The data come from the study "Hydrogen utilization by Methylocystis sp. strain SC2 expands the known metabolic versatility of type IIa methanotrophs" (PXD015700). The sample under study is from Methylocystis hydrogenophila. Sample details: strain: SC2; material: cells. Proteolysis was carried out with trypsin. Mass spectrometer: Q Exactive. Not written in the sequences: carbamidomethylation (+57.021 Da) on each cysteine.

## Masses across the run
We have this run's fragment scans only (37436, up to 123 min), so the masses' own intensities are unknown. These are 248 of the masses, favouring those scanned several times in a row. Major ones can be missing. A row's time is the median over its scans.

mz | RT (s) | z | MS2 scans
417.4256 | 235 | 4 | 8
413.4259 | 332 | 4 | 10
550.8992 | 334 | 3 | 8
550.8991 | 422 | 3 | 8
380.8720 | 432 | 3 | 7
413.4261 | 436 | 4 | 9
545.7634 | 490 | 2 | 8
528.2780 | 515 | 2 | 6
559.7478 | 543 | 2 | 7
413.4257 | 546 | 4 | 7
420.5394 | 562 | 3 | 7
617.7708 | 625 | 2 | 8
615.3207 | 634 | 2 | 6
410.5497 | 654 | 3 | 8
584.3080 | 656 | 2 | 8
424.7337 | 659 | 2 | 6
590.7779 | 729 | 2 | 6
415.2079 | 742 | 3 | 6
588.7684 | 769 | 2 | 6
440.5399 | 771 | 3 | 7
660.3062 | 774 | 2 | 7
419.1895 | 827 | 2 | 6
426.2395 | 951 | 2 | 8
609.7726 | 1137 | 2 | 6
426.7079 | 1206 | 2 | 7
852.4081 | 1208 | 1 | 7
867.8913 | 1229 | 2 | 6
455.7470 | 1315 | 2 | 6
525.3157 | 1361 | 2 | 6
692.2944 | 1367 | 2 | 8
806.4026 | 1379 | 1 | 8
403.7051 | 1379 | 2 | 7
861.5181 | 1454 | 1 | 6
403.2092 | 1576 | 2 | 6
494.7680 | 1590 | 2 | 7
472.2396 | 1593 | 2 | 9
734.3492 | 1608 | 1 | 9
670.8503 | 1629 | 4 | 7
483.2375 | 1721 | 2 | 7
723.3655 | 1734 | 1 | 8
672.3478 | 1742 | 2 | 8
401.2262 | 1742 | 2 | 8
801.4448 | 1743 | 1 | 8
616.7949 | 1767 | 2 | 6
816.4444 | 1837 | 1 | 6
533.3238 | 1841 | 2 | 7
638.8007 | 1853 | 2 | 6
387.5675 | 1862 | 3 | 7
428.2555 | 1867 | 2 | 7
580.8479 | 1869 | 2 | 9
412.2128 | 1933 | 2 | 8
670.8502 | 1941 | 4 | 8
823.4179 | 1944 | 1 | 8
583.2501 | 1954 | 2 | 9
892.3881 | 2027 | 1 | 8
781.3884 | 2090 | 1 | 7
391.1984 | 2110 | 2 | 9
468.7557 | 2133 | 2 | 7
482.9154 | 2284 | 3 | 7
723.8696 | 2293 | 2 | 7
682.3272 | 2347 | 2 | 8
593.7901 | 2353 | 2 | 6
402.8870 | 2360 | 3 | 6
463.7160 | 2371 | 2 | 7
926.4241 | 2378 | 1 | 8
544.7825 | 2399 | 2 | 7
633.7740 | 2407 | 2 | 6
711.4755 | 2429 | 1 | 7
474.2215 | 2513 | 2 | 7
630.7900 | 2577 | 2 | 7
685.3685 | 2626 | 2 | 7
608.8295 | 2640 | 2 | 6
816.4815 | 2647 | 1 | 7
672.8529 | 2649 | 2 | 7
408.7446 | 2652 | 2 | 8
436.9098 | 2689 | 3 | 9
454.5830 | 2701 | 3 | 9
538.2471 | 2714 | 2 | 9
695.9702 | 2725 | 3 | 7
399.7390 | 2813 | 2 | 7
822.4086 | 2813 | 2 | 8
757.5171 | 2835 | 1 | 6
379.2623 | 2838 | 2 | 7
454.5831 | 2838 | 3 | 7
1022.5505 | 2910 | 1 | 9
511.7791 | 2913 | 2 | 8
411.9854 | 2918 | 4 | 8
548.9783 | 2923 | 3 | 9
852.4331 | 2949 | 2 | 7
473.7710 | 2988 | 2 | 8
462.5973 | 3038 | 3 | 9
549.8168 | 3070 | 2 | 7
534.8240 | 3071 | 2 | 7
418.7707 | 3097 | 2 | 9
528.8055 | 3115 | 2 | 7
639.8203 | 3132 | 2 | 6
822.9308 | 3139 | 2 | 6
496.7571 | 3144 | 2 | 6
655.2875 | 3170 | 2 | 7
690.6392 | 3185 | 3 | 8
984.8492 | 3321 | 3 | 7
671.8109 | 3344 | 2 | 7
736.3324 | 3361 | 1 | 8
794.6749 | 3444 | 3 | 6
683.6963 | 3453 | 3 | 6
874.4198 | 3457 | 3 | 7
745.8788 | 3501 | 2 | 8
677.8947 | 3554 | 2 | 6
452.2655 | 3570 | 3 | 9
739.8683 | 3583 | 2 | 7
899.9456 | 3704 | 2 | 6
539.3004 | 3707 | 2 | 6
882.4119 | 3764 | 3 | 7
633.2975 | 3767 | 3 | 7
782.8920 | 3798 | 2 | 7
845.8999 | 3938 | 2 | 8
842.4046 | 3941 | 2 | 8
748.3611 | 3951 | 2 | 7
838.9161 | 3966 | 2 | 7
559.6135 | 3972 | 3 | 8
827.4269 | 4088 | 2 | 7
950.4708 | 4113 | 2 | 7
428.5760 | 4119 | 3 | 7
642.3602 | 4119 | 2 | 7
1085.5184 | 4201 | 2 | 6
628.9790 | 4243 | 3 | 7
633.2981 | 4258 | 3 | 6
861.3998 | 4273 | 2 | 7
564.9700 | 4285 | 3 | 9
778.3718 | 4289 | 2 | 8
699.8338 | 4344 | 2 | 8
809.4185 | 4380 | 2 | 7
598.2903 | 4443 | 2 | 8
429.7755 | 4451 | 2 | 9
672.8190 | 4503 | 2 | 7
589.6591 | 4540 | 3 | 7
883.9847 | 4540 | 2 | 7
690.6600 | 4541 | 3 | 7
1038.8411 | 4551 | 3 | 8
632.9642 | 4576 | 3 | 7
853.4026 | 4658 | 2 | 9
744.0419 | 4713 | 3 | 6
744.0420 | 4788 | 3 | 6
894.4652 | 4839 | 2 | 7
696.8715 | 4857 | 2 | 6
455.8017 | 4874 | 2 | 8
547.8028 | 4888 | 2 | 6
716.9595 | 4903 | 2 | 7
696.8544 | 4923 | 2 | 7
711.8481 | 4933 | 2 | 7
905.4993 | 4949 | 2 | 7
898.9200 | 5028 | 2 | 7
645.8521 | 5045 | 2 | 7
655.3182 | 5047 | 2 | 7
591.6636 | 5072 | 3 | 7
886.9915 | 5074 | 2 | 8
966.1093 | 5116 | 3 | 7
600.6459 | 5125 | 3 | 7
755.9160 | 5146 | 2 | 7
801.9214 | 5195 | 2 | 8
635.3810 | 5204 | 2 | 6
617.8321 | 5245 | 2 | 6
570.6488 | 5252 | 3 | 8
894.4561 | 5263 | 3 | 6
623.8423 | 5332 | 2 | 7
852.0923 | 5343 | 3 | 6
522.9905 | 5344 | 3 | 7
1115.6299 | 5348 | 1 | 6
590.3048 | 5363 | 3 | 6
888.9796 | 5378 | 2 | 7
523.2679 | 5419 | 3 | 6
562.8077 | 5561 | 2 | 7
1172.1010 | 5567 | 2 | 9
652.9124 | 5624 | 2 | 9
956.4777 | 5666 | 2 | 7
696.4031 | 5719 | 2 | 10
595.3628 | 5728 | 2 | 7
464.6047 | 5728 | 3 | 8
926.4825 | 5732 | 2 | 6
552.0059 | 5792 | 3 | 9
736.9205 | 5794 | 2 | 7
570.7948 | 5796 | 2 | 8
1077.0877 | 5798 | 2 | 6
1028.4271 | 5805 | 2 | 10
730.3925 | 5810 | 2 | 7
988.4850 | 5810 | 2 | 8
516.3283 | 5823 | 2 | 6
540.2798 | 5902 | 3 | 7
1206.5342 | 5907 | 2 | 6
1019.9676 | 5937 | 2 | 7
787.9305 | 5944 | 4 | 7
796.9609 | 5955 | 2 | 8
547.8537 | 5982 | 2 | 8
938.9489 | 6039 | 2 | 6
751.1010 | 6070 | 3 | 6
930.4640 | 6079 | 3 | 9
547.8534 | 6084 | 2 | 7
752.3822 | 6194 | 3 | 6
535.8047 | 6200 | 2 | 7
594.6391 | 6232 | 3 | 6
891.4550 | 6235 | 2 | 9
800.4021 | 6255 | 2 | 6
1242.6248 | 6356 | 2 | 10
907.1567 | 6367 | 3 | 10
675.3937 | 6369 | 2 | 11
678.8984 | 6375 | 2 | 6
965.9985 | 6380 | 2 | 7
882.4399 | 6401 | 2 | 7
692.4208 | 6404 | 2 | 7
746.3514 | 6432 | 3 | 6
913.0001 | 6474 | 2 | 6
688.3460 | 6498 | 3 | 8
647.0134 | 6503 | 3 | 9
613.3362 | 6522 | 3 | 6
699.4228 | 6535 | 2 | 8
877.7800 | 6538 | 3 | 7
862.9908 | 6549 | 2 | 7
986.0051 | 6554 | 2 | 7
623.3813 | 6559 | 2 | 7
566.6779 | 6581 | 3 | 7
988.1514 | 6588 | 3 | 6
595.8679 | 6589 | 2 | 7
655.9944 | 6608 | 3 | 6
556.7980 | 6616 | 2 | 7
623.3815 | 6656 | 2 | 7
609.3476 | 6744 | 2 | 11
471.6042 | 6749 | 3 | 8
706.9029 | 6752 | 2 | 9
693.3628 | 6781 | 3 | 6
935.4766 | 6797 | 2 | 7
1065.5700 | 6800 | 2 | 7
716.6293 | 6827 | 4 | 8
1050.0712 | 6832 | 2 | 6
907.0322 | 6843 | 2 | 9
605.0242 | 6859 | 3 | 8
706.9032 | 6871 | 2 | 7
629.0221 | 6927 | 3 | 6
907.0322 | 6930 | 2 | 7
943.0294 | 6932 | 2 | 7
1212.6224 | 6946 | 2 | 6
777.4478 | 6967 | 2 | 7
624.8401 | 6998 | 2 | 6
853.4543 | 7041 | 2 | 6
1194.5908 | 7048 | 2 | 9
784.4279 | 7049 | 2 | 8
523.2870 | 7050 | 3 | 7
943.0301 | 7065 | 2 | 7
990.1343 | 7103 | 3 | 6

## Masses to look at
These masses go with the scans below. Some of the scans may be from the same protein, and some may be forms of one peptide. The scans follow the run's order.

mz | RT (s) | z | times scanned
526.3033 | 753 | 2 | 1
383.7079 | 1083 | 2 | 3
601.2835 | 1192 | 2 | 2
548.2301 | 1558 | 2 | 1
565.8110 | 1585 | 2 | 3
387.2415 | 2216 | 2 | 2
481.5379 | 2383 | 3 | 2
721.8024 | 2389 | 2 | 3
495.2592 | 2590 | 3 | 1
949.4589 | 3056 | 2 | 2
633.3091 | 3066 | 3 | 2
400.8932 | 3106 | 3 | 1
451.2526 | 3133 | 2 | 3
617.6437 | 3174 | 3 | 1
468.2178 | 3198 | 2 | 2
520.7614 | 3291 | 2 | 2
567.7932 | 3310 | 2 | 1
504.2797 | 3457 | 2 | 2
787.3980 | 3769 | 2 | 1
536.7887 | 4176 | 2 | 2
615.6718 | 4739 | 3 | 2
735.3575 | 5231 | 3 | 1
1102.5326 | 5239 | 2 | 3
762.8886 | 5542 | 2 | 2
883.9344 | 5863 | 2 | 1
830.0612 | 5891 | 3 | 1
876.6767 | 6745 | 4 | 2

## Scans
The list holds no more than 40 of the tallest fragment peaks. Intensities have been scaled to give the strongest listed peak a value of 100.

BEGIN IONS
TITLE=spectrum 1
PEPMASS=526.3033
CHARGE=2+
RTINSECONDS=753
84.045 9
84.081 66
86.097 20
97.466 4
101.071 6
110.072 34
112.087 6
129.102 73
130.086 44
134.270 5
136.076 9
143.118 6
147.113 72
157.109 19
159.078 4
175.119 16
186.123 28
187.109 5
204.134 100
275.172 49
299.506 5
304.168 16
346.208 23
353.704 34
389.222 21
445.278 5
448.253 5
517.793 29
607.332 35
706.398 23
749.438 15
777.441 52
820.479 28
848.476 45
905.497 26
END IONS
Peak identities: 147.113 y1, 204.134 y2, 275.172 y3, 346.208 y4, 445.278 y5, 448.253 y9(2+), 607.332 b5, 304.168 b5(2+), 706.398 b6, 353.704 b6(2+), 777.441 b7, 389.222 b7(2+), 848.476 b8, 905.497 b9, 129.102 y1-H2O, 130.086 y1-NH3, 186.123 y2-H2O, 187.109 y2-NH3, 749.438 a7, 820.479 a8, 517.793 precursor-NH3(2+), 84.045 imm. E-H2O, 84.081 imm. K-NH3, 86.097 imm. L/I, 110.072 imm. H, 112.087 imm. R-NH3
Best candidate: RHLAEVAAGK, probability 0.99
Source protein: Phospho-2-dehydro-3-deoxyheptonate aldolase (F7D13_11650, A0ABX6EIY4, Methylocystis rosea)

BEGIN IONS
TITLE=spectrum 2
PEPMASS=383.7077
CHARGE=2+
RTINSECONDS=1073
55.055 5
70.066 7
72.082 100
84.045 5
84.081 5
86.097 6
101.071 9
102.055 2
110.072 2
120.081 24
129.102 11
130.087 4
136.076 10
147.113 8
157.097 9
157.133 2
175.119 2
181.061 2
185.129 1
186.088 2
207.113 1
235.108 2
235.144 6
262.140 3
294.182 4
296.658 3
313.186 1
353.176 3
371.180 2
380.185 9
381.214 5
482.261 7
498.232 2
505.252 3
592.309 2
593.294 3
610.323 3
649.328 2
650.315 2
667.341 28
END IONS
Peak identities: 147.113 y1, 294.182 y2, 381.214 y3, 482.261 y4, 610.323 y5, 667.341 y6, 157.097 b2, 130.087 y1-NH3, 592.309 y5-H2O, 593.294 y5-NH3, 296.658 y5-H2O(2+), 649.328 y6-H2O, 650.315 y6-NH3, 129.102 a2, 186.088 int. GQ, 207.113 int. SF-CO, 235.108 int. SF, 72.082 imm. V, 84.045 imm. Q-NH3, 84.081 imm. K-NH3, 101.071 imm. Q, 120.081 imm. F
Best candidate: VGQTSFK, probability 0.99
Source protein: Ketol-acid reductoisomerase (NADP(+)) (ilvC, A0A3G8MA55, Methylocystis rosea)

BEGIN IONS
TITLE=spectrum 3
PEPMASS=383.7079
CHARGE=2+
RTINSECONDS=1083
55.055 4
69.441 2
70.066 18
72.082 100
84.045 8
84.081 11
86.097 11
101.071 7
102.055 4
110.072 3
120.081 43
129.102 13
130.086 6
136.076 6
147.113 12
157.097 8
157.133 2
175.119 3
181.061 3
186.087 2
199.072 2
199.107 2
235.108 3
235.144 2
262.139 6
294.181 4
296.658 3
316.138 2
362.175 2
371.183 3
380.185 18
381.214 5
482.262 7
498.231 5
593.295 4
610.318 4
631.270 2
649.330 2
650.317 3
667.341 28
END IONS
Same precursor as scan 2 and at about the same time. Shared peaks include that scan's b2, y1, y2, y3, y4, y5 and y6.
Peak identities: 147.113 y1, 294.181 y2, 381.214 y3, 482.262 y4, 610.318 y5, 667.341 y6, 157.097 b2, 130.086 y1-NH3, 593.295 y5-NH3, 296.658 y5-H2O(2+), 649.330 y6-H2O, 650.317 y6-NH3, 129.102 a2, 186.087 int. GQ, 235.108 int. SF, 72.082 imm. V, 84.045 imm. Q-NH3, 84.081 imm. K-NH3, 101.071 imm. Q, 120.081 imm. F
Best candidate: VGQTSFK, probability 0.99
Source protein: Ketol-acid reductoisomerase (NADP(+)) (ilvC, A0A3G8MA55, Methylocystis rosea)

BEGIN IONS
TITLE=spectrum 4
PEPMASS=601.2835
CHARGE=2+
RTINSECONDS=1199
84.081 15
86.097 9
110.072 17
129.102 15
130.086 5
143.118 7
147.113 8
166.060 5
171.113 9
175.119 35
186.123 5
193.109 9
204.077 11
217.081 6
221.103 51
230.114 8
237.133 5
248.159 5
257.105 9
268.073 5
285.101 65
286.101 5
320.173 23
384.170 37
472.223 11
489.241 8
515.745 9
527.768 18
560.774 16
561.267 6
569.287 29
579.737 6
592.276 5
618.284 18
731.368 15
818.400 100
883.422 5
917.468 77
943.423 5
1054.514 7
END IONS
Peak identities: no assignments
Best candidate: not identified

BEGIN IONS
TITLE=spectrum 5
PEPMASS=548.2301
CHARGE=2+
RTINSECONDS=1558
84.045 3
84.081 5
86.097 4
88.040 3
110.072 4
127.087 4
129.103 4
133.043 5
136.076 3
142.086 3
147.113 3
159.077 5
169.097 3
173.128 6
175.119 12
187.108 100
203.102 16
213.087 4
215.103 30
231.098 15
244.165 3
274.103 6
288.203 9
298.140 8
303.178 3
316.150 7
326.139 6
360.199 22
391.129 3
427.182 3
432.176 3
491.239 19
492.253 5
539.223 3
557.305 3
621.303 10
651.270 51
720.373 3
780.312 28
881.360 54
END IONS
Peak identities: 175.119 y1, 303.178 y3, 360.199 y4, 491.239 y5, 651.270 y6, 326.139 y6(2+), 780.312 y7, 881.360 y8, 215.103 b2, 316.150 b3, 432.176 y8-H2O(2+), 298.140 b3-H2O, 427.182 b4-H2O, 88.040 a1, 187.108 a2, 539.223 precursor-H2O(2+), 203.102 int. TE-CO, 213.087 int. TE-H2O, 231.098 int. TE, 391.129 int. TEC, 84.045 imm. E-H2O, 133.043 imm. C(cam)
Best candidate: DVTECMGGAR, probability 0.99
Source protein: Phospho-2-dehydro-3-deoxyheptonate aldolase (F7D13_11650, A0ABX6EIY4, Methylocystis rosea)

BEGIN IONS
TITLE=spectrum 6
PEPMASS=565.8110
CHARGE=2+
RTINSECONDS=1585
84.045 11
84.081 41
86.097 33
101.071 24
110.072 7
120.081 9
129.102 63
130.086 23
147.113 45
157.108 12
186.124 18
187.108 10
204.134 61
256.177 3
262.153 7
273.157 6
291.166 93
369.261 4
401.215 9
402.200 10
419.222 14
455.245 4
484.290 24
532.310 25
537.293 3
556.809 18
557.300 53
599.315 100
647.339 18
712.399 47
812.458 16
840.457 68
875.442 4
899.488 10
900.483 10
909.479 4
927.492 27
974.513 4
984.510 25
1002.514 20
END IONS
Peak identities: 147.113 y1, 204.134 y2, 291.166 y3, 419.222 y4, 532.310 y5, 647.339 y6, 875.442 y8, 974.513 y9, 256.177 b2, 369.261 b3, 484.290 b4, 599.315 b5, 712.399 b6, 840.457 b7, 927.492 b8, 984.510 b9, 129.102 y1-H2O, 130.086 y1-NH3, 186.124 y2-H2O, 187.108 y2-NH3, 273.157 y3-H2O, 401.215 y4-H2O, 402.200 y4-NH3, 909.479 b8-H2O, 455.245 b8-H2O(2+), 812.458 a7, 899.488 a8, 556.809 precursor-H2O(2+), 557.300 precursor-NH3(2+), 84.045 imm. Q-NH3, 84.081 imm. K-NH3, 86.097 imm. L/I, 101.071 imm. Q
Best candidate: RVLDDIQSGK, probability 0.99
Source protein: Ketol-acid reductoisomerase (NADP(+)) (ilvC, A0A3G8MA55, Methylocystis rosea)

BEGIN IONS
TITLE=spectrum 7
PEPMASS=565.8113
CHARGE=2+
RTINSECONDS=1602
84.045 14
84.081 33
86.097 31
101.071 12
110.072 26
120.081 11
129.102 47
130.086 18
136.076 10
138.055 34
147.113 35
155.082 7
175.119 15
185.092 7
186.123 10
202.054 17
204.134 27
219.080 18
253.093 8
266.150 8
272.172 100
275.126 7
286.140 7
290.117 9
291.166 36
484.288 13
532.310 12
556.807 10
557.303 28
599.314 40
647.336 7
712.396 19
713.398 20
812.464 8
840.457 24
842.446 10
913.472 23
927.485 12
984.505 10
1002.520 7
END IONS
Same precursor as scan 6 and at about the same time. Shared peaks include that scan's b7, b8, b9, y1, y2, y3, y5 and y6.
Peak identities: 147.113 y1, 204.134 y2, 291.166 y3, 532.310 y5, 647.336 y6, 484.288 b4, 599.314 b5, 712.396 b6, 840.457 b7, 927.485 b8, 984.505 b9, 129.102 y1-H2O, 130.086 y1-NH3, 186.123 y2-H2O, 812.464 a7, 556.807 precursor-H2O(2+), 557.303 precursor-NH3(2+), 84.045 imm. Q-NH3, 84.081 imm. K-NH3, 86.097 imm. L/I, 101.071 imm. Q
Best candidate: RVLDDIQSGK, probability 0.99
Source protein: Ketol-acid reductoisomerase (NADP(+)) (ilvC, A0A3G8MA55, Methylocystis rosea)

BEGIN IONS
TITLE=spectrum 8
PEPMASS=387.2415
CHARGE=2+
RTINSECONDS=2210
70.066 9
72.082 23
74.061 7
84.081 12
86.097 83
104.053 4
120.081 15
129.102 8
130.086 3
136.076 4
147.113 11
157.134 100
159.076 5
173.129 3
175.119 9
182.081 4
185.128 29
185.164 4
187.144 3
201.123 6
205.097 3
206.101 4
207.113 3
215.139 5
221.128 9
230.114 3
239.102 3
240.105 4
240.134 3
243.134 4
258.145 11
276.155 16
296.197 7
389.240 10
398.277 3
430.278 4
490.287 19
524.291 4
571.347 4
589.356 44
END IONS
Peak identities: 147.113 y1, 276.155 y2, 389.240 y3, 490.287 y4, 589.356 y5, 185.128 b2, 129.102 y1-H2O, 130.086 y1-NH3, 258.145 y2-H2O, 571.347 y5-H2O, 157.134 a2, 173.129 int. VT-CO, 187.144 int. TI-CO, 201.123 int. VT, 215.139 int. TI, 243.134 int. IE, 72.082 imm. V, 74.061 imm. T, 84.081 imm. K-NH3, 86.097 imm. L/I
Best candidate: AIVTIEK, probability 0.90; else ALVTLEK, probability 0.05
Source protein: Uncharacterized protein (EHO51_07500, A0A3G8M5C6, Methylocystis rosea)

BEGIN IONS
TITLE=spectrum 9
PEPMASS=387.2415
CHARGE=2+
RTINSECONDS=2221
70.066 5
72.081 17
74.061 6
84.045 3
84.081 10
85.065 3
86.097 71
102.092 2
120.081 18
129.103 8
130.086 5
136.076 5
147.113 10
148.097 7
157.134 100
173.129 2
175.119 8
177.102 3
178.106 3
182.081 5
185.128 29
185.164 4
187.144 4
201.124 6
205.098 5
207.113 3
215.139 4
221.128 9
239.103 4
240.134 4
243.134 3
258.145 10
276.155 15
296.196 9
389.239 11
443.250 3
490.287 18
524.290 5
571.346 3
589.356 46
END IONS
Same precursor as scan 8 and at about the same time. Recurring here: scan 8's b2, y1, y2, y3, y4 and y5.
Peak identities: 147.113 y1, 276.155 y2, 389.239 y3, 490.287 y4, 589.356 y5, 185.128 b2, 129.103 y1-H2O, 130.086 y1-NH3, 258.145 y2-H2O, 571.346 y5-H2O, 157.134 a2, 173.129 int. VT-CO, 187.144 int. TI-CO, 201.124 int. VT, 215.139 int. TI, 243.134 int. IE, 443.250 int. VTIE, 72.081 imm. V, 74.061 imm. T, 84.045 imm. E-H2O, 84.081 imm. K-NH3, 86.097 imm. L/I
Best candidate: AIVTIEK, probability 0.90; else ALVTLEK, probability 0.05
Source protein: Uncharacterized protein (EHO51_07500, A0A3G8M5C6, Methylocystis rosea)

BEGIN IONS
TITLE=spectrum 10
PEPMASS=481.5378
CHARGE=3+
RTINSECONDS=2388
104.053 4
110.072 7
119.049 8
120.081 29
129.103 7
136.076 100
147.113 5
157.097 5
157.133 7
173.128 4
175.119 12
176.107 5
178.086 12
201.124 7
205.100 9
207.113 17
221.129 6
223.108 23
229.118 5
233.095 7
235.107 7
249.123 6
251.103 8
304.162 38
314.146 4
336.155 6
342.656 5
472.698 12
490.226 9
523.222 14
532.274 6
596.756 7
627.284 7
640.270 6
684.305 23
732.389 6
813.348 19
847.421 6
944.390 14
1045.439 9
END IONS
Peak identities: 175.119 y1, 304.162 y2, 490.226 y4, 627.284 y5, 314.146 y5(2+), 684.305 y6, 342.656 y6(2+), 813.348 y7, 944.390 y8, 472.698 y8(2+), 1045.439 y9, 523.222 y9(2+), 596.756 y10(2+), 640.270 y11(2+), 251.103 b2, 233.095 b2-H2O, 223.108 a2, 207.113 int. SF-CO, 221.129 int. FT-CO, 235.107 int. SF, 249.123 int. FT, 336.155 int. SFT, 104.053 imm. M, 110.072 imm. H, 120.081 imm. F, 136.076 imm. Y
Best candidate: YSFTMEGHADER, probability 0.99
Source protein: Peptidoglycan-associated lipoprotein (pal, A0ABX6EKX6, Methylocystis rosea)

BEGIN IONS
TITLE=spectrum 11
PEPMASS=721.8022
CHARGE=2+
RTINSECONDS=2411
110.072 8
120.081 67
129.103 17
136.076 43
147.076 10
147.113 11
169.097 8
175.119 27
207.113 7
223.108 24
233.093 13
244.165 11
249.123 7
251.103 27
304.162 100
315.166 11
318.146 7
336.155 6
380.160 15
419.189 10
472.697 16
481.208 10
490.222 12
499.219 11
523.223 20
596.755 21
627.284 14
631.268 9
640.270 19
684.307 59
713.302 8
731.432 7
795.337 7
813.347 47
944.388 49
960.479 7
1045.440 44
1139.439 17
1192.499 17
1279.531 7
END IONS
Same neutral mass as scan 10, at another charge and at about the same time. Recurring here: scan 10's y6, y7, y8, y8(2+), y9, y9(2+), y10(2+) and y11(2+).
Peak identities: 175.119 y1, 304.162 y2, 419.189 y3, 490.222 y4, 627.284 y5, 684.307 y6, 813.347 y7, 944.388 y8, 472.697 y8(2+), 1045.440 y9, 523.223 y9(2+), 1192.499 y10, 596.755 y10(2+), 1279.531 y11, 640.270 y11(2+), 251.103 b2, 499.219 b4, 1139.439 b10, 795.337 y7-H2O, 631.268 y11-H2O(2+), 233.093 b2-H2O, 380.160 b3-H2O, 481.208 b4-H2O, 223.108 a2, 249.123 int. FT, 318.146 int. SFT-H2O, 336.155 int. SFT, 110.072 imm. H, 120.081 imm. F, 136.076 imm. Y
Best candidate: YSFTMEGHADER, probability 0.99
Source protein: Peptidoglycan-associated lipoprotein (pal, A0ABX6EKX6, Methylocystis rosea)

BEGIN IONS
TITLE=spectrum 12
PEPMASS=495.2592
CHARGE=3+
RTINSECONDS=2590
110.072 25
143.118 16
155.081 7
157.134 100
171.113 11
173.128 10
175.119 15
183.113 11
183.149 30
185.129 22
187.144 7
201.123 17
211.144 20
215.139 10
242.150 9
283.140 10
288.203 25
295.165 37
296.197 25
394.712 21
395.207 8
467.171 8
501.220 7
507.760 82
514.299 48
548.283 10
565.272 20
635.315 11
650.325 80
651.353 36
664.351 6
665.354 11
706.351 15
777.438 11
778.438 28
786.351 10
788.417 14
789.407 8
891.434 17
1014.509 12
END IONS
Peak identities: 175.119 y1, 288.203 y2, 514.299 y4, 651.353 y5, 788.417 y6, 394.712 y6(2+), 1014.509 y8, 507.760 y8(2+), 565.272 y9(2+), 650.325 y11(2+), 185.129 b2, 242.150 b3, 157.134 a2, 143.118 int. IG-CO, 171.113 int. IG, 501.220 int. PEHH, 110.072 imm. H
Best candidate: AIGLDPEHHPELR, probability 0.99
Source protein: Phospho-2-dehydro-3-deoxyheptonate aldolase (F7D13_11650, A0ABX6EIY4, Methylocystis rosea)

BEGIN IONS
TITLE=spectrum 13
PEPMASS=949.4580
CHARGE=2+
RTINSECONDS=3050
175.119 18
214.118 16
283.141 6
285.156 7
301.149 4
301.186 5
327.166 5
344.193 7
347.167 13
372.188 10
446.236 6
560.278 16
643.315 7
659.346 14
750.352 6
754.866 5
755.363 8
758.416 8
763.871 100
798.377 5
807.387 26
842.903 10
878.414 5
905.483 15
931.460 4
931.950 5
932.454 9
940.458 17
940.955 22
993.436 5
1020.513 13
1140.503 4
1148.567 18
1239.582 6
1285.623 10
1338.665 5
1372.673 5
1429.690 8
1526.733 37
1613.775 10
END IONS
Peak identities: 175.119 y1, 347.167 y3, 446.236 y4, 560.278 y5, 659.346 y6, 758.416 y7, 905.483 y8, 1020.513 y9, 1148.567 y10, 1285.623 y11, 643.315 y11(2+), 1372.673 y12, 1429.690 y13, 1526.733 y14, 763.871 y14(2+), 1613.775 y15, 807.387 y15(2+), 842.903 y16(2+), 214.118 b3, 285.156 b4, 372.188 b5, 750.352 b9, 878.414 b10, 993.436 b11, 1140.503 b12, 1239.582 b13, 754.866 y14-H2O(2+), 755.363 y14-NH3(2+), 798.377 y15-H2O(2+), 344.193 a5, 940.458 precursor-H2O(2+), 940.955 precursor-NH3(2+)
Best candidate: GGVASPGSHQDFVVNVGDR, probability 0.99
Source protein: Peptidoglycan-associated lipoprotein (pal, A0ABX6EKX6, Methylocystis rosea)

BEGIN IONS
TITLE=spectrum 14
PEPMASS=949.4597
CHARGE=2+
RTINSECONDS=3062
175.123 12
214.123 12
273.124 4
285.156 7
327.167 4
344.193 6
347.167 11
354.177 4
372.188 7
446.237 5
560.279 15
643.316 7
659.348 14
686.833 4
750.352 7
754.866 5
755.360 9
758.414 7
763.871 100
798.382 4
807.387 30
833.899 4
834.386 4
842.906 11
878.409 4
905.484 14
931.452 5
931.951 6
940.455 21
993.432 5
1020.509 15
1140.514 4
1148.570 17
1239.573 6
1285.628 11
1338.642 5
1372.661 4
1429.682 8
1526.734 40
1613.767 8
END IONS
Same precursor as scan 13 and at about the same time. Shared peaks include that scan's y11(2+), y12, y13, y14, y14(2+), y15, y15(2+) and y16(2+).
Peak identities: 347.167 y3, 446.237 y4, 560.279 y5, 659.348 y6, 758.414 y7, 905.484 y8, 1020.509 y9, 1148.570 y10, 1285.628 y11, 643.316 y11(2+), 1372.661 y12, 686.833 y12(2+), 1429.682 y13, 1526.734 y14, 763.871 y14(2+), 1613.767 y15, 807.387 y15(2+), 842.906 y16(2+), 285.156 b4, 372.188 b5, 750.352 b9, 878.409 b10, 993.432 b11, 1140.514 b12, 1239.573 b13, 1338.642 b14, 754.866 y14-H2O(2+), 755.360 y14-NH3(2+), 798.382 y15-H2O(2+), 833.899 y16-H2O(2+), 834.386 y16-NH3(2+), 354.177 b5-H2O, 344.193 a5, 940.455 precursor-H2O(2+)
Best candidate: GGVASPGSHQDFVVNVGDR, probability 0.99
Source protein: Peptidoglycan-associated lipoprotein (pal, A0ABX6EKX6, Methylocystis rosea)

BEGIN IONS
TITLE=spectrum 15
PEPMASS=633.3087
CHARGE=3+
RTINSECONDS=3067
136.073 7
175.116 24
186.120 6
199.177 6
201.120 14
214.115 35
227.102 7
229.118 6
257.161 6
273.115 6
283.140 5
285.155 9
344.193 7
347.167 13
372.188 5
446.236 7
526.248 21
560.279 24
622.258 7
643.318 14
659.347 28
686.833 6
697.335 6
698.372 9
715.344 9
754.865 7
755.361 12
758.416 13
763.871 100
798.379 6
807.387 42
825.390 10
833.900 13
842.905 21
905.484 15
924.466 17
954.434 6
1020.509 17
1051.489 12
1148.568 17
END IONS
Same neutral mass as scan 14, in a different charge state and at about the same time. The peaks in common include that scan's y8, y9, y10, y11(2+), y12(2+), y14(2+), y15(2+) and y16(2+).
Peak identities: 347.167 y3, 446.236 y4, 560.279 y5, 659.347 y6, 758.416 y7, 905.484 y8, 1020.509 y9, 1148.568 y10, 643.318 y11(2+), 686.833 y12(2+), 715.344 y13(2+), 763.871 y14(2+), 807.387 y15(2+), 842.905 y16(2+), 285.155 b4, 372.188 b5, 754.865 y14-H2O(2+), 755.361 y14-NH3(2+), 798.379 y15-H2O(2+), 833.900 y16-H2O(2+), 257.161 a4, 344.193 a5, 622.258 int. PGSHQD
Best candidate: GGVASPGSHQDFVVNVGDR, probability 0.99
Source protein: Peptidoglycan-associated lipoprotein (pal, A0ABX6EKX6, Methylocystis rosea)

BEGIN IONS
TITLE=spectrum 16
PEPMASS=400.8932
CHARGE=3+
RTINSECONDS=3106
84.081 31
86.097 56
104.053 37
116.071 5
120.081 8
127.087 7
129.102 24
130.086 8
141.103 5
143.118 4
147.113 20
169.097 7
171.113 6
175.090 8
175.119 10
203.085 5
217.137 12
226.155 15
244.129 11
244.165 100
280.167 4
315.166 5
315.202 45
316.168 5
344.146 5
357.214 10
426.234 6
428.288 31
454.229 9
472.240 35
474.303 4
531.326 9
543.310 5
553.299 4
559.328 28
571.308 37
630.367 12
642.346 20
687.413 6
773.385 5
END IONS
Peak identities: 147.113 y1, 244.165 y2, 315.202 y3, 428.288 y4, 559.328 y5, 280.167 y5(2+), 630.367 y6, 244.129 b2, 357.214 b3, 472.240 b4, 571.308 b5, 642.346 b6, 773.385 b7, 129.102 y1-H2O, 130.086 y1-NH3, 226.155 y2-H2O, 454.229 b4-H2O, 553.299 b5-H2O, 543.310 a5, 141.103 int. AP-CO, 143.118 int. VA-CO, 169.097 int. AP, 171.113 int. VA, 175.090 int. AM-CO, 203.085 int. AM, 316.168 int. AMI, 344.146 int. DID, 84.081 imm. K-NH3, 86.097 imm. L/I, 104.053 imm. M
Best candidate: KDIDVAMIAPK, probability 0.99
Source protein: Ketol-acid reductoisomerase (NADP(+)) (ilvC, A0A3G8MA55, Methylocystis rosea)

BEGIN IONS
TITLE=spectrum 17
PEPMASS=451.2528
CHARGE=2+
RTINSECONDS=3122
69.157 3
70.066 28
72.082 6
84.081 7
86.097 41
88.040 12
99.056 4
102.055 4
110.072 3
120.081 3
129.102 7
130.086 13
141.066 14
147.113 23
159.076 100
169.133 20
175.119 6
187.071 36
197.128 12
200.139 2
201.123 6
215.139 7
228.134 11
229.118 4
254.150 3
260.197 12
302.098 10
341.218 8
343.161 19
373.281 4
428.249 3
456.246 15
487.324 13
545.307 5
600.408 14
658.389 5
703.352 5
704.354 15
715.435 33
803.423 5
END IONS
Peak identities: 147.113 y1, 260.197 y2, 373.281 y3, 487.324 y4, 600.408 y5, 715.435 y6, 187.071 b2, 302.098 b3, 129.102 y1-H2O, 130.086 y1-NH3, 88.040 a1, 159.076 a2, 200.139 int. IN-CO, 201.123 int. DI-CO, 228.134 int. IN, 229.118 int. DI, 341.218 int. INL, 343.161 int. DIN, 456.246 int. DINL, 84.081 imm. K-NH3, 86.097 imm. L/I
Best candidate: DADINLIK, probability 0.99
Source protein: Ketol-acid reductoisomerase (NADP(+)) (ilvC, A0A3G8MA55, Methylocystis rosea)

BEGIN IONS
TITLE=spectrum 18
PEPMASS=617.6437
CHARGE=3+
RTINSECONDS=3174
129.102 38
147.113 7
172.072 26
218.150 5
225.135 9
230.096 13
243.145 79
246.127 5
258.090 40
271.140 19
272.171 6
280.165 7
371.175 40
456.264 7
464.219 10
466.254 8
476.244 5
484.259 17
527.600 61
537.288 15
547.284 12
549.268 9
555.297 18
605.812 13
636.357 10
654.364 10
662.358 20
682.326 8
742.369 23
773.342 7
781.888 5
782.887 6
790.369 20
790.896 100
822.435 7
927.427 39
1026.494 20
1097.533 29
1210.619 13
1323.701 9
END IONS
Peak identities: 147.113 y1, 218.150 y2, 476.244 y5, 547.284 y6, 790.369 y8, 927.427 y9, 464.219 y9(2+), 1026.494 y10, 1097.533 y11, 549.268 y11(2+), 1210.619 y12, 605.812 y12(2+), 1323.701 y13, 662.358 y13(2+), 742.369 y14(2+), 790.896 y15(2+), 172.072 b3, 271.140 b4, 129.102 y1-H2O, 773.342 y8-NH3, 781.888 y15-H2O(2+), 243.145 a4, 230.096 int. PC-CO, 258.090 int. PC, 371.175 int. PCL, 484.259 int. PCLI, 555.297 int. PCLIA, 654.364 int. PCLIAV
Best candidate: GGGVPCLIAVHQDASGNAK, probability 0.99
Source protein: Ketol-acid reductoisomerase (NADP(+)) (ilvC, A0A3G8MA55, Methylocystis rosea)

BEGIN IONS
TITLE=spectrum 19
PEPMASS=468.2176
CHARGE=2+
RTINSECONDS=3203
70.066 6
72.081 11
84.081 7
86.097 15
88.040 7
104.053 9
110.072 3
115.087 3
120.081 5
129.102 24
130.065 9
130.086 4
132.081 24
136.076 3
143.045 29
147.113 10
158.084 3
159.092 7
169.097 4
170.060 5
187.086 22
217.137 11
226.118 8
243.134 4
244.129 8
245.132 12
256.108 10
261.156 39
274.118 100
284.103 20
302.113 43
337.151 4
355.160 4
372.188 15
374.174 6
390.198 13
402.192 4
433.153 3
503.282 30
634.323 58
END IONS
Peak identities: 147.113 y1, 261.156 y2, 390.198 y3, 503.282 y4, 634.323 y5, 302.113 b2, 433.153 b3, 129.102 y1-H2O, 130.086 y1-NH3, 244.129 y2-NH3, 372.188 y3-H2O, 402.192 y6-NH3(2+), 284.103 b2-H2O, 88.040 a1, 274.118 a2, 217.137 int. ML-CO, 243.134 int. LE, 245.132 int. ML, 374.174 int. MLE, 84.081 imm. K-NH3, 86.097 imm. L/I, 104.053 imm. M, 159.092 imm. W
Best candidate: DWMLENK, probability 0.99
Source protein: Ketol-acid reductoisomerase (NADP(+)) (ilvC, A0A3G8MA55, Methylocystis rosea)

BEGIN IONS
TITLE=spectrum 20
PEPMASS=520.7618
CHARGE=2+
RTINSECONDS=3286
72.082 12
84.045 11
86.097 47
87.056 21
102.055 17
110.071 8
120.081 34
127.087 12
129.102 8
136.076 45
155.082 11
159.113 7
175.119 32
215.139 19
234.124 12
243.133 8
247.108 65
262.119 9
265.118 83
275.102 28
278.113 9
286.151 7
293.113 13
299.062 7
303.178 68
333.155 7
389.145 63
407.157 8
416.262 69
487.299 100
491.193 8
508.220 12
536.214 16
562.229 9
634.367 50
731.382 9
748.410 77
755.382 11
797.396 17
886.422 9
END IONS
Peak identities: 175.119 y1, 303.178 y3, 416.262 y4, 487.299 y5, 634.367 y6, 748.410 y7, 293.113 b2, 407.157 b3, 286.151 y3-NH3, 731.382 y7-NH3, 275.102 b2-H2O, 389.145 b3-H2O, 536.214 b4-H2O, 102.055 a1, 265.118 a2, 234.124 int. NF-CO, 262.119 int. NF, 278.113 int. YN, 333.155 int. NFA, 84.045 imm. E-H2O, 86.097 imm. L/I, 87.056 imm. N, 120.081 imm. F, 136.076 imm. Y
Best candidate: EYNFALGAR, probability 0.99
Source protein: Peptidoglycan-associated lipoprotein (pal, A0ABX6EKX6, Methylocystis rosea)

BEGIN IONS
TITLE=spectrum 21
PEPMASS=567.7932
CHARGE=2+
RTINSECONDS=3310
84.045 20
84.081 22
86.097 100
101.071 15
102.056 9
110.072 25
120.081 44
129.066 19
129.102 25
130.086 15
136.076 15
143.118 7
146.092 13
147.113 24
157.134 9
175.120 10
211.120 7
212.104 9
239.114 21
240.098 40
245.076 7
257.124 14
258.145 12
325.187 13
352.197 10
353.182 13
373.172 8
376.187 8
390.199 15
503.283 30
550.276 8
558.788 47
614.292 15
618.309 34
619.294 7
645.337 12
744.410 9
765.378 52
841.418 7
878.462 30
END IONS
Peak identities: 147.113 y1, 390.199 y3, 503.283 y4, 618.309 y5, 765.378 y6, 878.462 y7, 257.124 b2, 129.102 y1-H2O, 130.086 y1-NH3, 258.145 y2-H2O, 373.172 y3-NH3, 239.114 b2-H2O, 240.098 b2-NH3, 352.197 b3-H2O, 353.182 b3-NH3, 614.292 b5-H2O, 841.418 b7-H2O, 101.071 a1, 558.788 precursor-H2O(2+), 376.187 int. IFD, 84.045 imm. E-H2O, 84.081 imm. K-NH3, 86.097 imm. L/I, 102.056 imm. E, 120.081 imm. F
Best candidate: QQIFDLNEK, probability 0.99
Source protein: Uncharacterized protein (EHO51_07500, A0A3G8M5C6, Methylocystis rosea)

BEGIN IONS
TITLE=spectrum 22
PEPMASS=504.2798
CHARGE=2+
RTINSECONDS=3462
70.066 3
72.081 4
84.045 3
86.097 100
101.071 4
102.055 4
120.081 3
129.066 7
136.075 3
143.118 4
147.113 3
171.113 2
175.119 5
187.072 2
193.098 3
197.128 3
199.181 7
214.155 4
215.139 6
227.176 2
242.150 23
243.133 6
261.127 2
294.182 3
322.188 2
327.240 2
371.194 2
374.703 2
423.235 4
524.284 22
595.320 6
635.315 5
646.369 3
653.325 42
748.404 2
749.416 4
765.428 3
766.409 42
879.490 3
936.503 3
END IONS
Peak identities: 175.119 y1, 322.188 y2, 423.235 y3, 524.284 y4, 653.325 y5, 766.409 y6, 879.490 y7, 129.066 b2, 242.150 b3, 635.315 y5-H2O, 748.404 y6-H2O, 374.703 y6-H2O(2+), 101.071 a2, 214.155 a3, 143.118 int. GI-CO, 171.113 int. GI, 199.181 int. II-CO, 215.139 int. IE-CO, 227.176 int. II, 243.133 int. IE, 84.045 imm. E-H2O, 86.097 imm. L/I, 102.055 imm. E, 120.081 imm. F
Best candidate: AGIIETTFR, probability 0.99
Source protein: Ketol-acid reductoisomerase (NADP(+)) (ilvC, A0A3G8MA55, Methylocystis rosea)

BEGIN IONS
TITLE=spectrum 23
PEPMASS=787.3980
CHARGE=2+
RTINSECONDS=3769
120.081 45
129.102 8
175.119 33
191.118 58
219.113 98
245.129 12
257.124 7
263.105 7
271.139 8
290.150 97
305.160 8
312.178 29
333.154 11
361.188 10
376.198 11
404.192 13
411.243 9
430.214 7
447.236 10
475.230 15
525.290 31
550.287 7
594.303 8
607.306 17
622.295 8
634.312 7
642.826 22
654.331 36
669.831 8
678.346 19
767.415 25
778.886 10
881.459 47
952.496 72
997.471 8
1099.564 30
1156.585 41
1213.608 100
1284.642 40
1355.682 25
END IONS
Peak identities: 175.119 y1, 312.178 y2, 411.243 y3, 525.290 y4, 654.331 y5, 767.415 y6, 881.459 y7, 952.496 y8, 1099.564 y9, 550.287 y9(2+), 1156.585 y10, 1213.608 y11, 607.306 y11(2+), 1284.642 y12, 642.826 y12(2+), 1355.682 y13, 678.346 y13(2+), 219.113 b2, 290.150 b3, 361.188 b4, 475.230 b6, 622.295 b7, 634.312 y12-NH3(2+), 669.831 y13-NH3(2+), 191.118 a2, 447.236 a6, 594.303 a7, 778.886 precursor-NH3(2+), 257.124 int. AAGG, 333.154 int. FAN, 120.081 imm. F
Best candidate: AFAAGGFANLENVHR, probability 0.99
Source protein: Phospho-2-dehydro-3-deoxyheptonate aldolase (F7D13_11650, A0ABX6EIY4, Methylocystis rosea)

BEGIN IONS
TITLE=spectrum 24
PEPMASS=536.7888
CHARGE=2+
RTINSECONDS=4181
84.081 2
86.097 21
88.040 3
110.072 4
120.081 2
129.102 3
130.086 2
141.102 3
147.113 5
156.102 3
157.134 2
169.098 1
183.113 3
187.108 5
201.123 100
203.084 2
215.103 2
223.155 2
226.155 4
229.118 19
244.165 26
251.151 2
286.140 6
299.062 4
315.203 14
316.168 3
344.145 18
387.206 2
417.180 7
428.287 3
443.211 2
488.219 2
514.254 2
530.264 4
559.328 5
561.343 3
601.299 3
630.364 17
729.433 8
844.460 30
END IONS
Against scan 16, the neutral mass is about 128.09 Da lighter. Recurring here: that scan's y1, y2, y3, y4, y5 and y6. Shifted by that mass: that scan's b3 to 229.118 (b2 here), b4 to 344.145 (b3 here), b5 to 443.211 (b4 here), b6 to 514.254 (b5 here).
Peak identities: 147.113 y1, 244.165 y2, 315.203 y3, 428.287 y4, 559.328 y5, 630.364 y6, 729.433 y7, 844.460 y8, 229.118 b2, 344.145 b3, 443.211 b4, 514.254 b5, 129.102 y1-H2O, 130.086 y1-NH3, 226.155 y2-H2O, 88.040 a1, 201.123 a2, 141.102 int. AP-CO, 169.098 int. AP, 187.108 int. DV-CO, 203.084 int. AM, 215.103 int. DV, 286.140 int. DVA, 316.168 int. AMI, 387.206 int. AMIA, 417.180 int. DVAM, 84.081 imm. K-NH3, 86.097 imm. L/I
Best candidate: DIDVAMIAPK, probability 0.99
Source protein: Ketol-acid reductoisomerase (NADP(+)) (ilvC, A0A3G8MA55, Methylocystis rosea)

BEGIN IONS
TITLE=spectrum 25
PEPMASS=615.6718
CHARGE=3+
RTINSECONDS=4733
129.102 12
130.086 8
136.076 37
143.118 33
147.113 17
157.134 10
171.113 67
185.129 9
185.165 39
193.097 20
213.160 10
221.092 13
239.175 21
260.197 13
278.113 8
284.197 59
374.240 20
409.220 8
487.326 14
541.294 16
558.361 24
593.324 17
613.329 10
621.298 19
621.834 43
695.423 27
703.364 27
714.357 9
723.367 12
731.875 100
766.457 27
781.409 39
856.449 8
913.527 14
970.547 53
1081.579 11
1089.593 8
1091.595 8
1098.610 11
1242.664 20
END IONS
Peak identities: 147.113 y1, 260.197 y2, 374.240 y3, 487.326 y4, 558.361 y5, 695.423 y6, 766.457 y7, 913.527 y8, 970.547 y9, 1098.610 y10, 593.324 y11(2+), 1242.664 y12, 621.834 y12(2+), 703.364 y13(2+), 731.875 y14(2+), 781.409 y15(2+), 171.113 b2, 284.197 b3, 129.102 y1-H2O, 130.086 y1-NH3, 1081.579 y10-NH3, 541.294 y10-NH3(2+), 723.367 y14-NH3(2+), 143.118 a2, 157.134 int. AI-CO, 185.129 int. AI, 185.165 int. IV-CO, 193.097 int. GY-CO, 213.160 int. IV, 221.092 int. GY, 278.113 int. GYG, 136.076 imm. Y
Best candidate: VAIVGYGSQGFAHALNLK, probability 0.99
Source protein: Ketol-acid reductoisomerase (NADP(+)) (ilvC, A0A3G8MA55, Methylocystis rosea)

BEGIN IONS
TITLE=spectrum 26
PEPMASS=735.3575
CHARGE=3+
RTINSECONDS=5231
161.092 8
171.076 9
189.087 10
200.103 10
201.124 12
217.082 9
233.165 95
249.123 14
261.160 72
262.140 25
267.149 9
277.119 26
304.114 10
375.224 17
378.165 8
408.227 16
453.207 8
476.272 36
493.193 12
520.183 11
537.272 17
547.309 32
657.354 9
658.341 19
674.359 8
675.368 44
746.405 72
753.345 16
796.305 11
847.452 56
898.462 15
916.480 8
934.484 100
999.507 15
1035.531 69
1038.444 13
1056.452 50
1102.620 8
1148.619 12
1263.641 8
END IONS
Peak identities: 262.140 y2, 375.224 y3, 476.272 y4, 547.309 y5, 675.368 y6, 746.405 y7, 847.452 y8, 934.484 y9, 1035.531 y10, 1148.619 y11, 1263.641 y12, 261.160 b2, 408.227 b3, 537.272 b4, 753.345 b6, 1056.452 b9, 657.354 y6-H2O, 658.341 y6-NH3, 916.480 y9-H2O, 1038.444 b9-H2O, 233.165 a2, 161.092 int. ST-CO, 171.076 int. ST-H2O, 189.087 int. ST, 200.103 int. AQ, 217.082 int. TD, 249.123 int. FE-CO, 277.119 int. FE, 304.114 int. TDS, 378.165 int. FET, 493.193 int. FETD
Best candidate: IFFETDSTDLTSTAQATLDK, probability 0.99
Source protein: Peptidoglycan-associated lipoprotein (pal, A0ABX6EKX6, Methylocystis rosea)

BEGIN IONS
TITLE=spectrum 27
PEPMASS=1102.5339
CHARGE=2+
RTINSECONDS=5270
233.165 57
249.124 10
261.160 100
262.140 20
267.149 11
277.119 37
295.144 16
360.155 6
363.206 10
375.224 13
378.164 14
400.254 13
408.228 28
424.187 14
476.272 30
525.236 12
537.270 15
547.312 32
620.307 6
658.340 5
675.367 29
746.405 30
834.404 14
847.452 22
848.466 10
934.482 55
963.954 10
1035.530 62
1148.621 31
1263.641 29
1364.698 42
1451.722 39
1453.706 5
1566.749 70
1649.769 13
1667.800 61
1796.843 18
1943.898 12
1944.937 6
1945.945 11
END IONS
Same neutral mass as scan 26, in a different charge state. Recurring here: scan 26's y5, y6, y7, y8, y9, y10, y11 and y12.
Peak identities: 262.140 y2, 375.224 y3, 476.272 y4, 547.312 y5, 675.367 y6, 746.405 y7, 847.452 y8, 934.482 y9, 1035.530 y10, 1148.621 y11, 1263.641 y12, 1364.698 y13, 1451.722 y14, 1566.749 y15, 1667.800 y16, 834.404 y16(2+), 1796.843 y17, 1943.898 y18, 261.160 b2, 408.228 b3, 537.270 b4, 658.340 y6-NH3, 1649.769 y16-H2O, 963.954 y18-NH3(2+), 620.307 b5-H2O, 233.165 a2, 249.124 int. FE-CO, 267.149 int. FF-CO, 277.119 int. FE, 295.144 int. FF, 360.155 int. FET-H2O, 378.164 int. FET, 424.187 int. FFE, 525.236 int. FFET
Best candidate: IFFETDSTDLTSTAQATLDK, probability 0.99
Source protein: Peptidoglycan-associated lipoprotein (pal, A0ABX6EKX6, Methylocystis rosea)

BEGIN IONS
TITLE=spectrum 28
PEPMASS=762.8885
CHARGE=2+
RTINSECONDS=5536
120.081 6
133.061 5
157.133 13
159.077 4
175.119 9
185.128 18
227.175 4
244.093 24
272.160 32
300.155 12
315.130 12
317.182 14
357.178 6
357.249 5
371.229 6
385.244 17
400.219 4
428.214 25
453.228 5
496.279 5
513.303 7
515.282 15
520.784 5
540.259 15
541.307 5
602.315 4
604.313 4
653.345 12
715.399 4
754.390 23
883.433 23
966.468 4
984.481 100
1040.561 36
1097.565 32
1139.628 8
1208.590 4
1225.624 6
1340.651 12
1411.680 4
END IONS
Peak identities: 175.119 y1, 453.228 y3, 540.259 y4, 653.345 y5, 754.390 y6, 883.433 y7, 984.481 y8, 1097.565 y9, 1225.624 y10, 1340.651 y11, 1411.680 y12, 185.128 b2, 300.155 b3, 428.214 b4, 966.468 y8-H2O, 1208.590 y10-NH3, 604.313 y10-H2O(2+), 157.133 a2, 272.160 a3, 400.219 a4, 244.093 int. DQ, 315.130 int. ADQ, 357.178 int. DQI, 120.081 imm. F
Best candidate: LADQITETLSFMR, probability 0.99
Source protein: Phospho-2-dehydro-3-deoxyheptonate aldolase (F7D13_11650, A0ABX6EIY4, Methylocystis rosea)

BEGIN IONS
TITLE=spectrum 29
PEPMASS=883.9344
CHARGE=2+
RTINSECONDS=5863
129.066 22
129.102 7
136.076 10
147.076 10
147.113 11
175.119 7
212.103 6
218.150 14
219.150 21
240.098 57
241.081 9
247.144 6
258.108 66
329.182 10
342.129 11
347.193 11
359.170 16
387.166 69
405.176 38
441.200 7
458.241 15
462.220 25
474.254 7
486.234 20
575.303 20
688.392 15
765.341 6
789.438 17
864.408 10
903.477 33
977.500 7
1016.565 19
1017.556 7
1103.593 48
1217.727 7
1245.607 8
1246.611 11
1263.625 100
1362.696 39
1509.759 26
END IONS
Peak identities: 147.113 y1, 218.150 y2, 347.193 y3, 462.220 y4, 575.303 y5, 688.392 y6, 789.438 y7, 903.477 y8, 1016.565 y9, 1103.593 y10, 1263.625 y11, 1362.696 y12, 1509.759 y13, 258.108 b2, 405.176 b3, 129.102 y1-H2O, 329.182 y3-H2O, 1245.607 y11-H2O, 240.098 b2-H2O, 241.081 b2-NH3, 387.166 b3-H2O, 486.234 b4-H2O, 219.150 int. FV-CO, 247.144 int. FV, 1246.611 y11-H2O isotope
Best candidate: EQFVCSLNTLLDEAK, probability 0.99
Source protein: Uncharacterized protein (EHO51_07500, A0A3G8M5C6, Methylocystis rosea)

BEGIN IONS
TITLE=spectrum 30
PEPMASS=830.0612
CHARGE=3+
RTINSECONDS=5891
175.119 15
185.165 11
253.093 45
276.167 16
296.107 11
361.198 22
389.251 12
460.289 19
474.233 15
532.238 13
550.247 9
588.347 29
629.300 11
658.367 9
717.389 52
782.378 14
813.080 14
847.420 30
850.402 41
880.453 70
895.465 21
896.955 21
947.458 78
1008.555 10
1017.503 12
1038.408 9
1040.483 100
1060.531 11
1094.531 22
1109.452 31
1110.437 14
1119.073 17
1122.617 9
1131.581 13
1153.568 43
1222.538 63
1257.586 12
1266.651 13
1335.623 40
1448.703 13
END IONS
Peak identities: 175.119 y1, 276.167 y2, 389.251 y3, 460.289 y4, 588.347 y5, 717.389 y6, 880.453 y7, 1040.483 y8, 1153.568 y9, 1266.651 y10, 1038.408 b9, 1109.452 b10, 1222.538 b11, 1335.623 b12, 1448.703 b13
Best candidate: GTDFYTSHEALLLCYEQALTR, probability 0.99
Source protein: Phospho-2-dehydro-3-deoxyheptonate aldolase (F7D13_11650, A0ABX6EIY4, Methylocystis rosea)

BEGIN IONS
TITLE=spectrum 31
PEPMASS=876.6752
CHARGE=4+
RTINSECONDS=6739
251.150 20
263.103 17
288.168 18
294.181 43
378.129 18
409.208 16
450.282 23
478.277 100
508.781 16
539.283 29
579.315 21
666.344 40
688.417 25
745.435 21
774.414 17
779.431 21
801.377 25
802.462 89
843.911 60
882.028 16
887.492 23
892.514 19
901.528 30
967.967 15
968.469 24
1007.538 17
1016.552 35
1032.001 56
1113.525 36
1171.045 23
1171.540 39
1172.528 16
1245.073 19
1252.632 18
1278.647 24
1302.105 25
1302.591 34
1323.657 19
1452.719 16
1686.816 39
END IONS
Peak identities: 294.181 y2, 409.208 y3, 579.315 y5, 1252.632 y11, 1323.657 y12, 1452.719 y13, 1686.816 y15, 843.911 y15(2+), 967.967 y17(2+), 1032.001 y19(2+), 1113.525 y20(2+), 1171.045 y21(2+), 1302.105 y23(2+), 251.150 b2, 478.277 b5, 288.168 b6(2+), 688.417 b7, 745.435 b8, 802.462 b9, 901.528 b10, 1016.552 b11, 508.781 b11(2+), 1278.647 b13, 450.282 a5, 263.103 int. DF, 378.129 int. DFD, 539.283 int. PLGGVD, 968.469 y17(2+) isotope, 1171.540 y21(2+) isotope
Best candidate: IHAGVPLGGVDFDYGATFPHEANM[+15.9949]DLLAGIDFK, probability 0.99
Source protein: Folate-binding protein YgfZ (F7D13_10960, A0ABX6EM36, Methylocystis rosea)

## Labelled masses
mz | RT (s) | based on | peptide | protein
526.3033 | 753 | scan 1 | RHLAEVAAGK | Phospho-2-dehydro-3-deoxyheptonate aldolase (A0ABX6EIY4)
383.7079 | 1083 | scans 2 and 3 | VGQTSFK | ilvC
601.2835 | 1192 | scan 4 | unknown | -
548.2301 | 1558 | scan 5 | DVTECMGGAR | Phospho-2-dehydro-3-deoxyheptonate aldolase (A0ABX6EIY4)
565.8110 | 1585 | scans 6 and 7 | RVLDDIQSGK | ilvC
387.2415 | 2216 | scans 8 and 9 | AIVTIEK | Uncharacterized protein (A0A3G8M5C6)
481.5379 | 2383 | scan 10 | YSFTMEGHADER | pal
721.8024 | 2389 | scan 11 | YSFTMEGHADER | pal
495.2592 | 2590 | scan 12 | AIGLDPEHHPELR | Phospho-2-dehydro-3-deoxyheptonate aldolase (A0ABX6EIY4)
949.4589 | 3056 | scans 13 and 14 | GGVASPGSHQDFVVNVGDR | pal
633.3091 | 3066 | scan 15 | GGVASPGSHQDFVVNVGDR | pal
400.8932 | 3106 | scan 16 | KDIDVAMIAPK | ilvC
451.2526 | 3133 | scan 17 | DADINLIK | ilvC
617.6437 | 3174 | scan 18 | GGGVPCLIAVHQDASGNAK | ilvC
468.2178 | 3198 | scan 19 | DWMLENK | ilvC
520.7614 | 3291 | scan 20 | EYNFALGAR | pal
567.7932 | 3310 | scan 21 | QQIFDLNEK | Uncharacterized protein (A0A3G8M5C6)
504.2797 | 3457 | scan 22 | AGIIETTFR | ilvC
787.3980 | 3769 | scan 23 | AFAAGGFANLENVHR | Phospho-2-dehydro-3-deoxyheptonate aldolase (A0ABX6EIY4)
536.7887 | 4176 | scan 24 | DIDVAMIAPK | ilvC
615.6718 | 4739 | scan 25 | VAIVGYGSQGFAHALNLK | ilvC
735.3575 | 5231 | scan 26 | IFFETDSTDLTSTAQATLDK | pal
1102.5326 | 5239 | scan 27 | IFFETDSTDLTSTAQATLDK | pal
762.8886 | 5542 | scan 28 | LADQITETLSFMR | Phospho-2-dehydro-3-deoxyheptonate aldolase (A0ABX6EIY4)
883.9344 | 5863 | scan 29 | EQFVCSLNTLLDEAK | Uncharacterized protein (A0A3G8M5C6)
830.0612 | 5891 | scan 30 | GTDFYTSHEALLLCYEQALTR | Phospho-2-dehydro-3-deoxyheptonate aldolase (A0ABX6EIY4)
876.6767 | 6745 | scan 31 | IHAGVPLGGVDFDYGATFPHEANM[+15.9949]DLLAGIDFK | Folate-binding protein YgfZ (A0ABX6EM36)

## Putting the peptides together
- Scans 1, 5, 12, 23, 28 and 30: 6 peptides of Phospho-2-dehydro-3-deoxyheptonate aldolase (F7D13_11650, A0ABX6EIY4, Methylocystis rosea). These scans cover residues 50-59, 169-183, 201-247 and 399-408 of its 459 residues.
- Scans 2, 3, 6, 7, 16, 17, 18, 19, 22, 24 and 25: 9 peptides of Ketol-acid reductoisomerase (NADP(+)) (ilvC, A0A3G8MA55, Methylocystis rosea). These scans cover residues 8-15, 19-36, 121-131, 144-162, 177-185, 277-286 and 290-303 of its 339 residues.
- Scans 8, 9, 21 and 29: 3 peptides of Uncharacterized protein (EHO51_07500, A0A3G8M5C6, Methylocystis rosea). These scans cover residues 117-131, 231-239 and 246-252 of its 278 residues.
- Scans 10, 11, 13, 14, 15, 20, 26 and 27: 4 peptides of Peptidoglycan-associated lipoprotein (pal, A0ABX6EKX6, Methylocystis rosea). These scans cover residues 49-87, 98-109 and 113-121 of its 175 residues.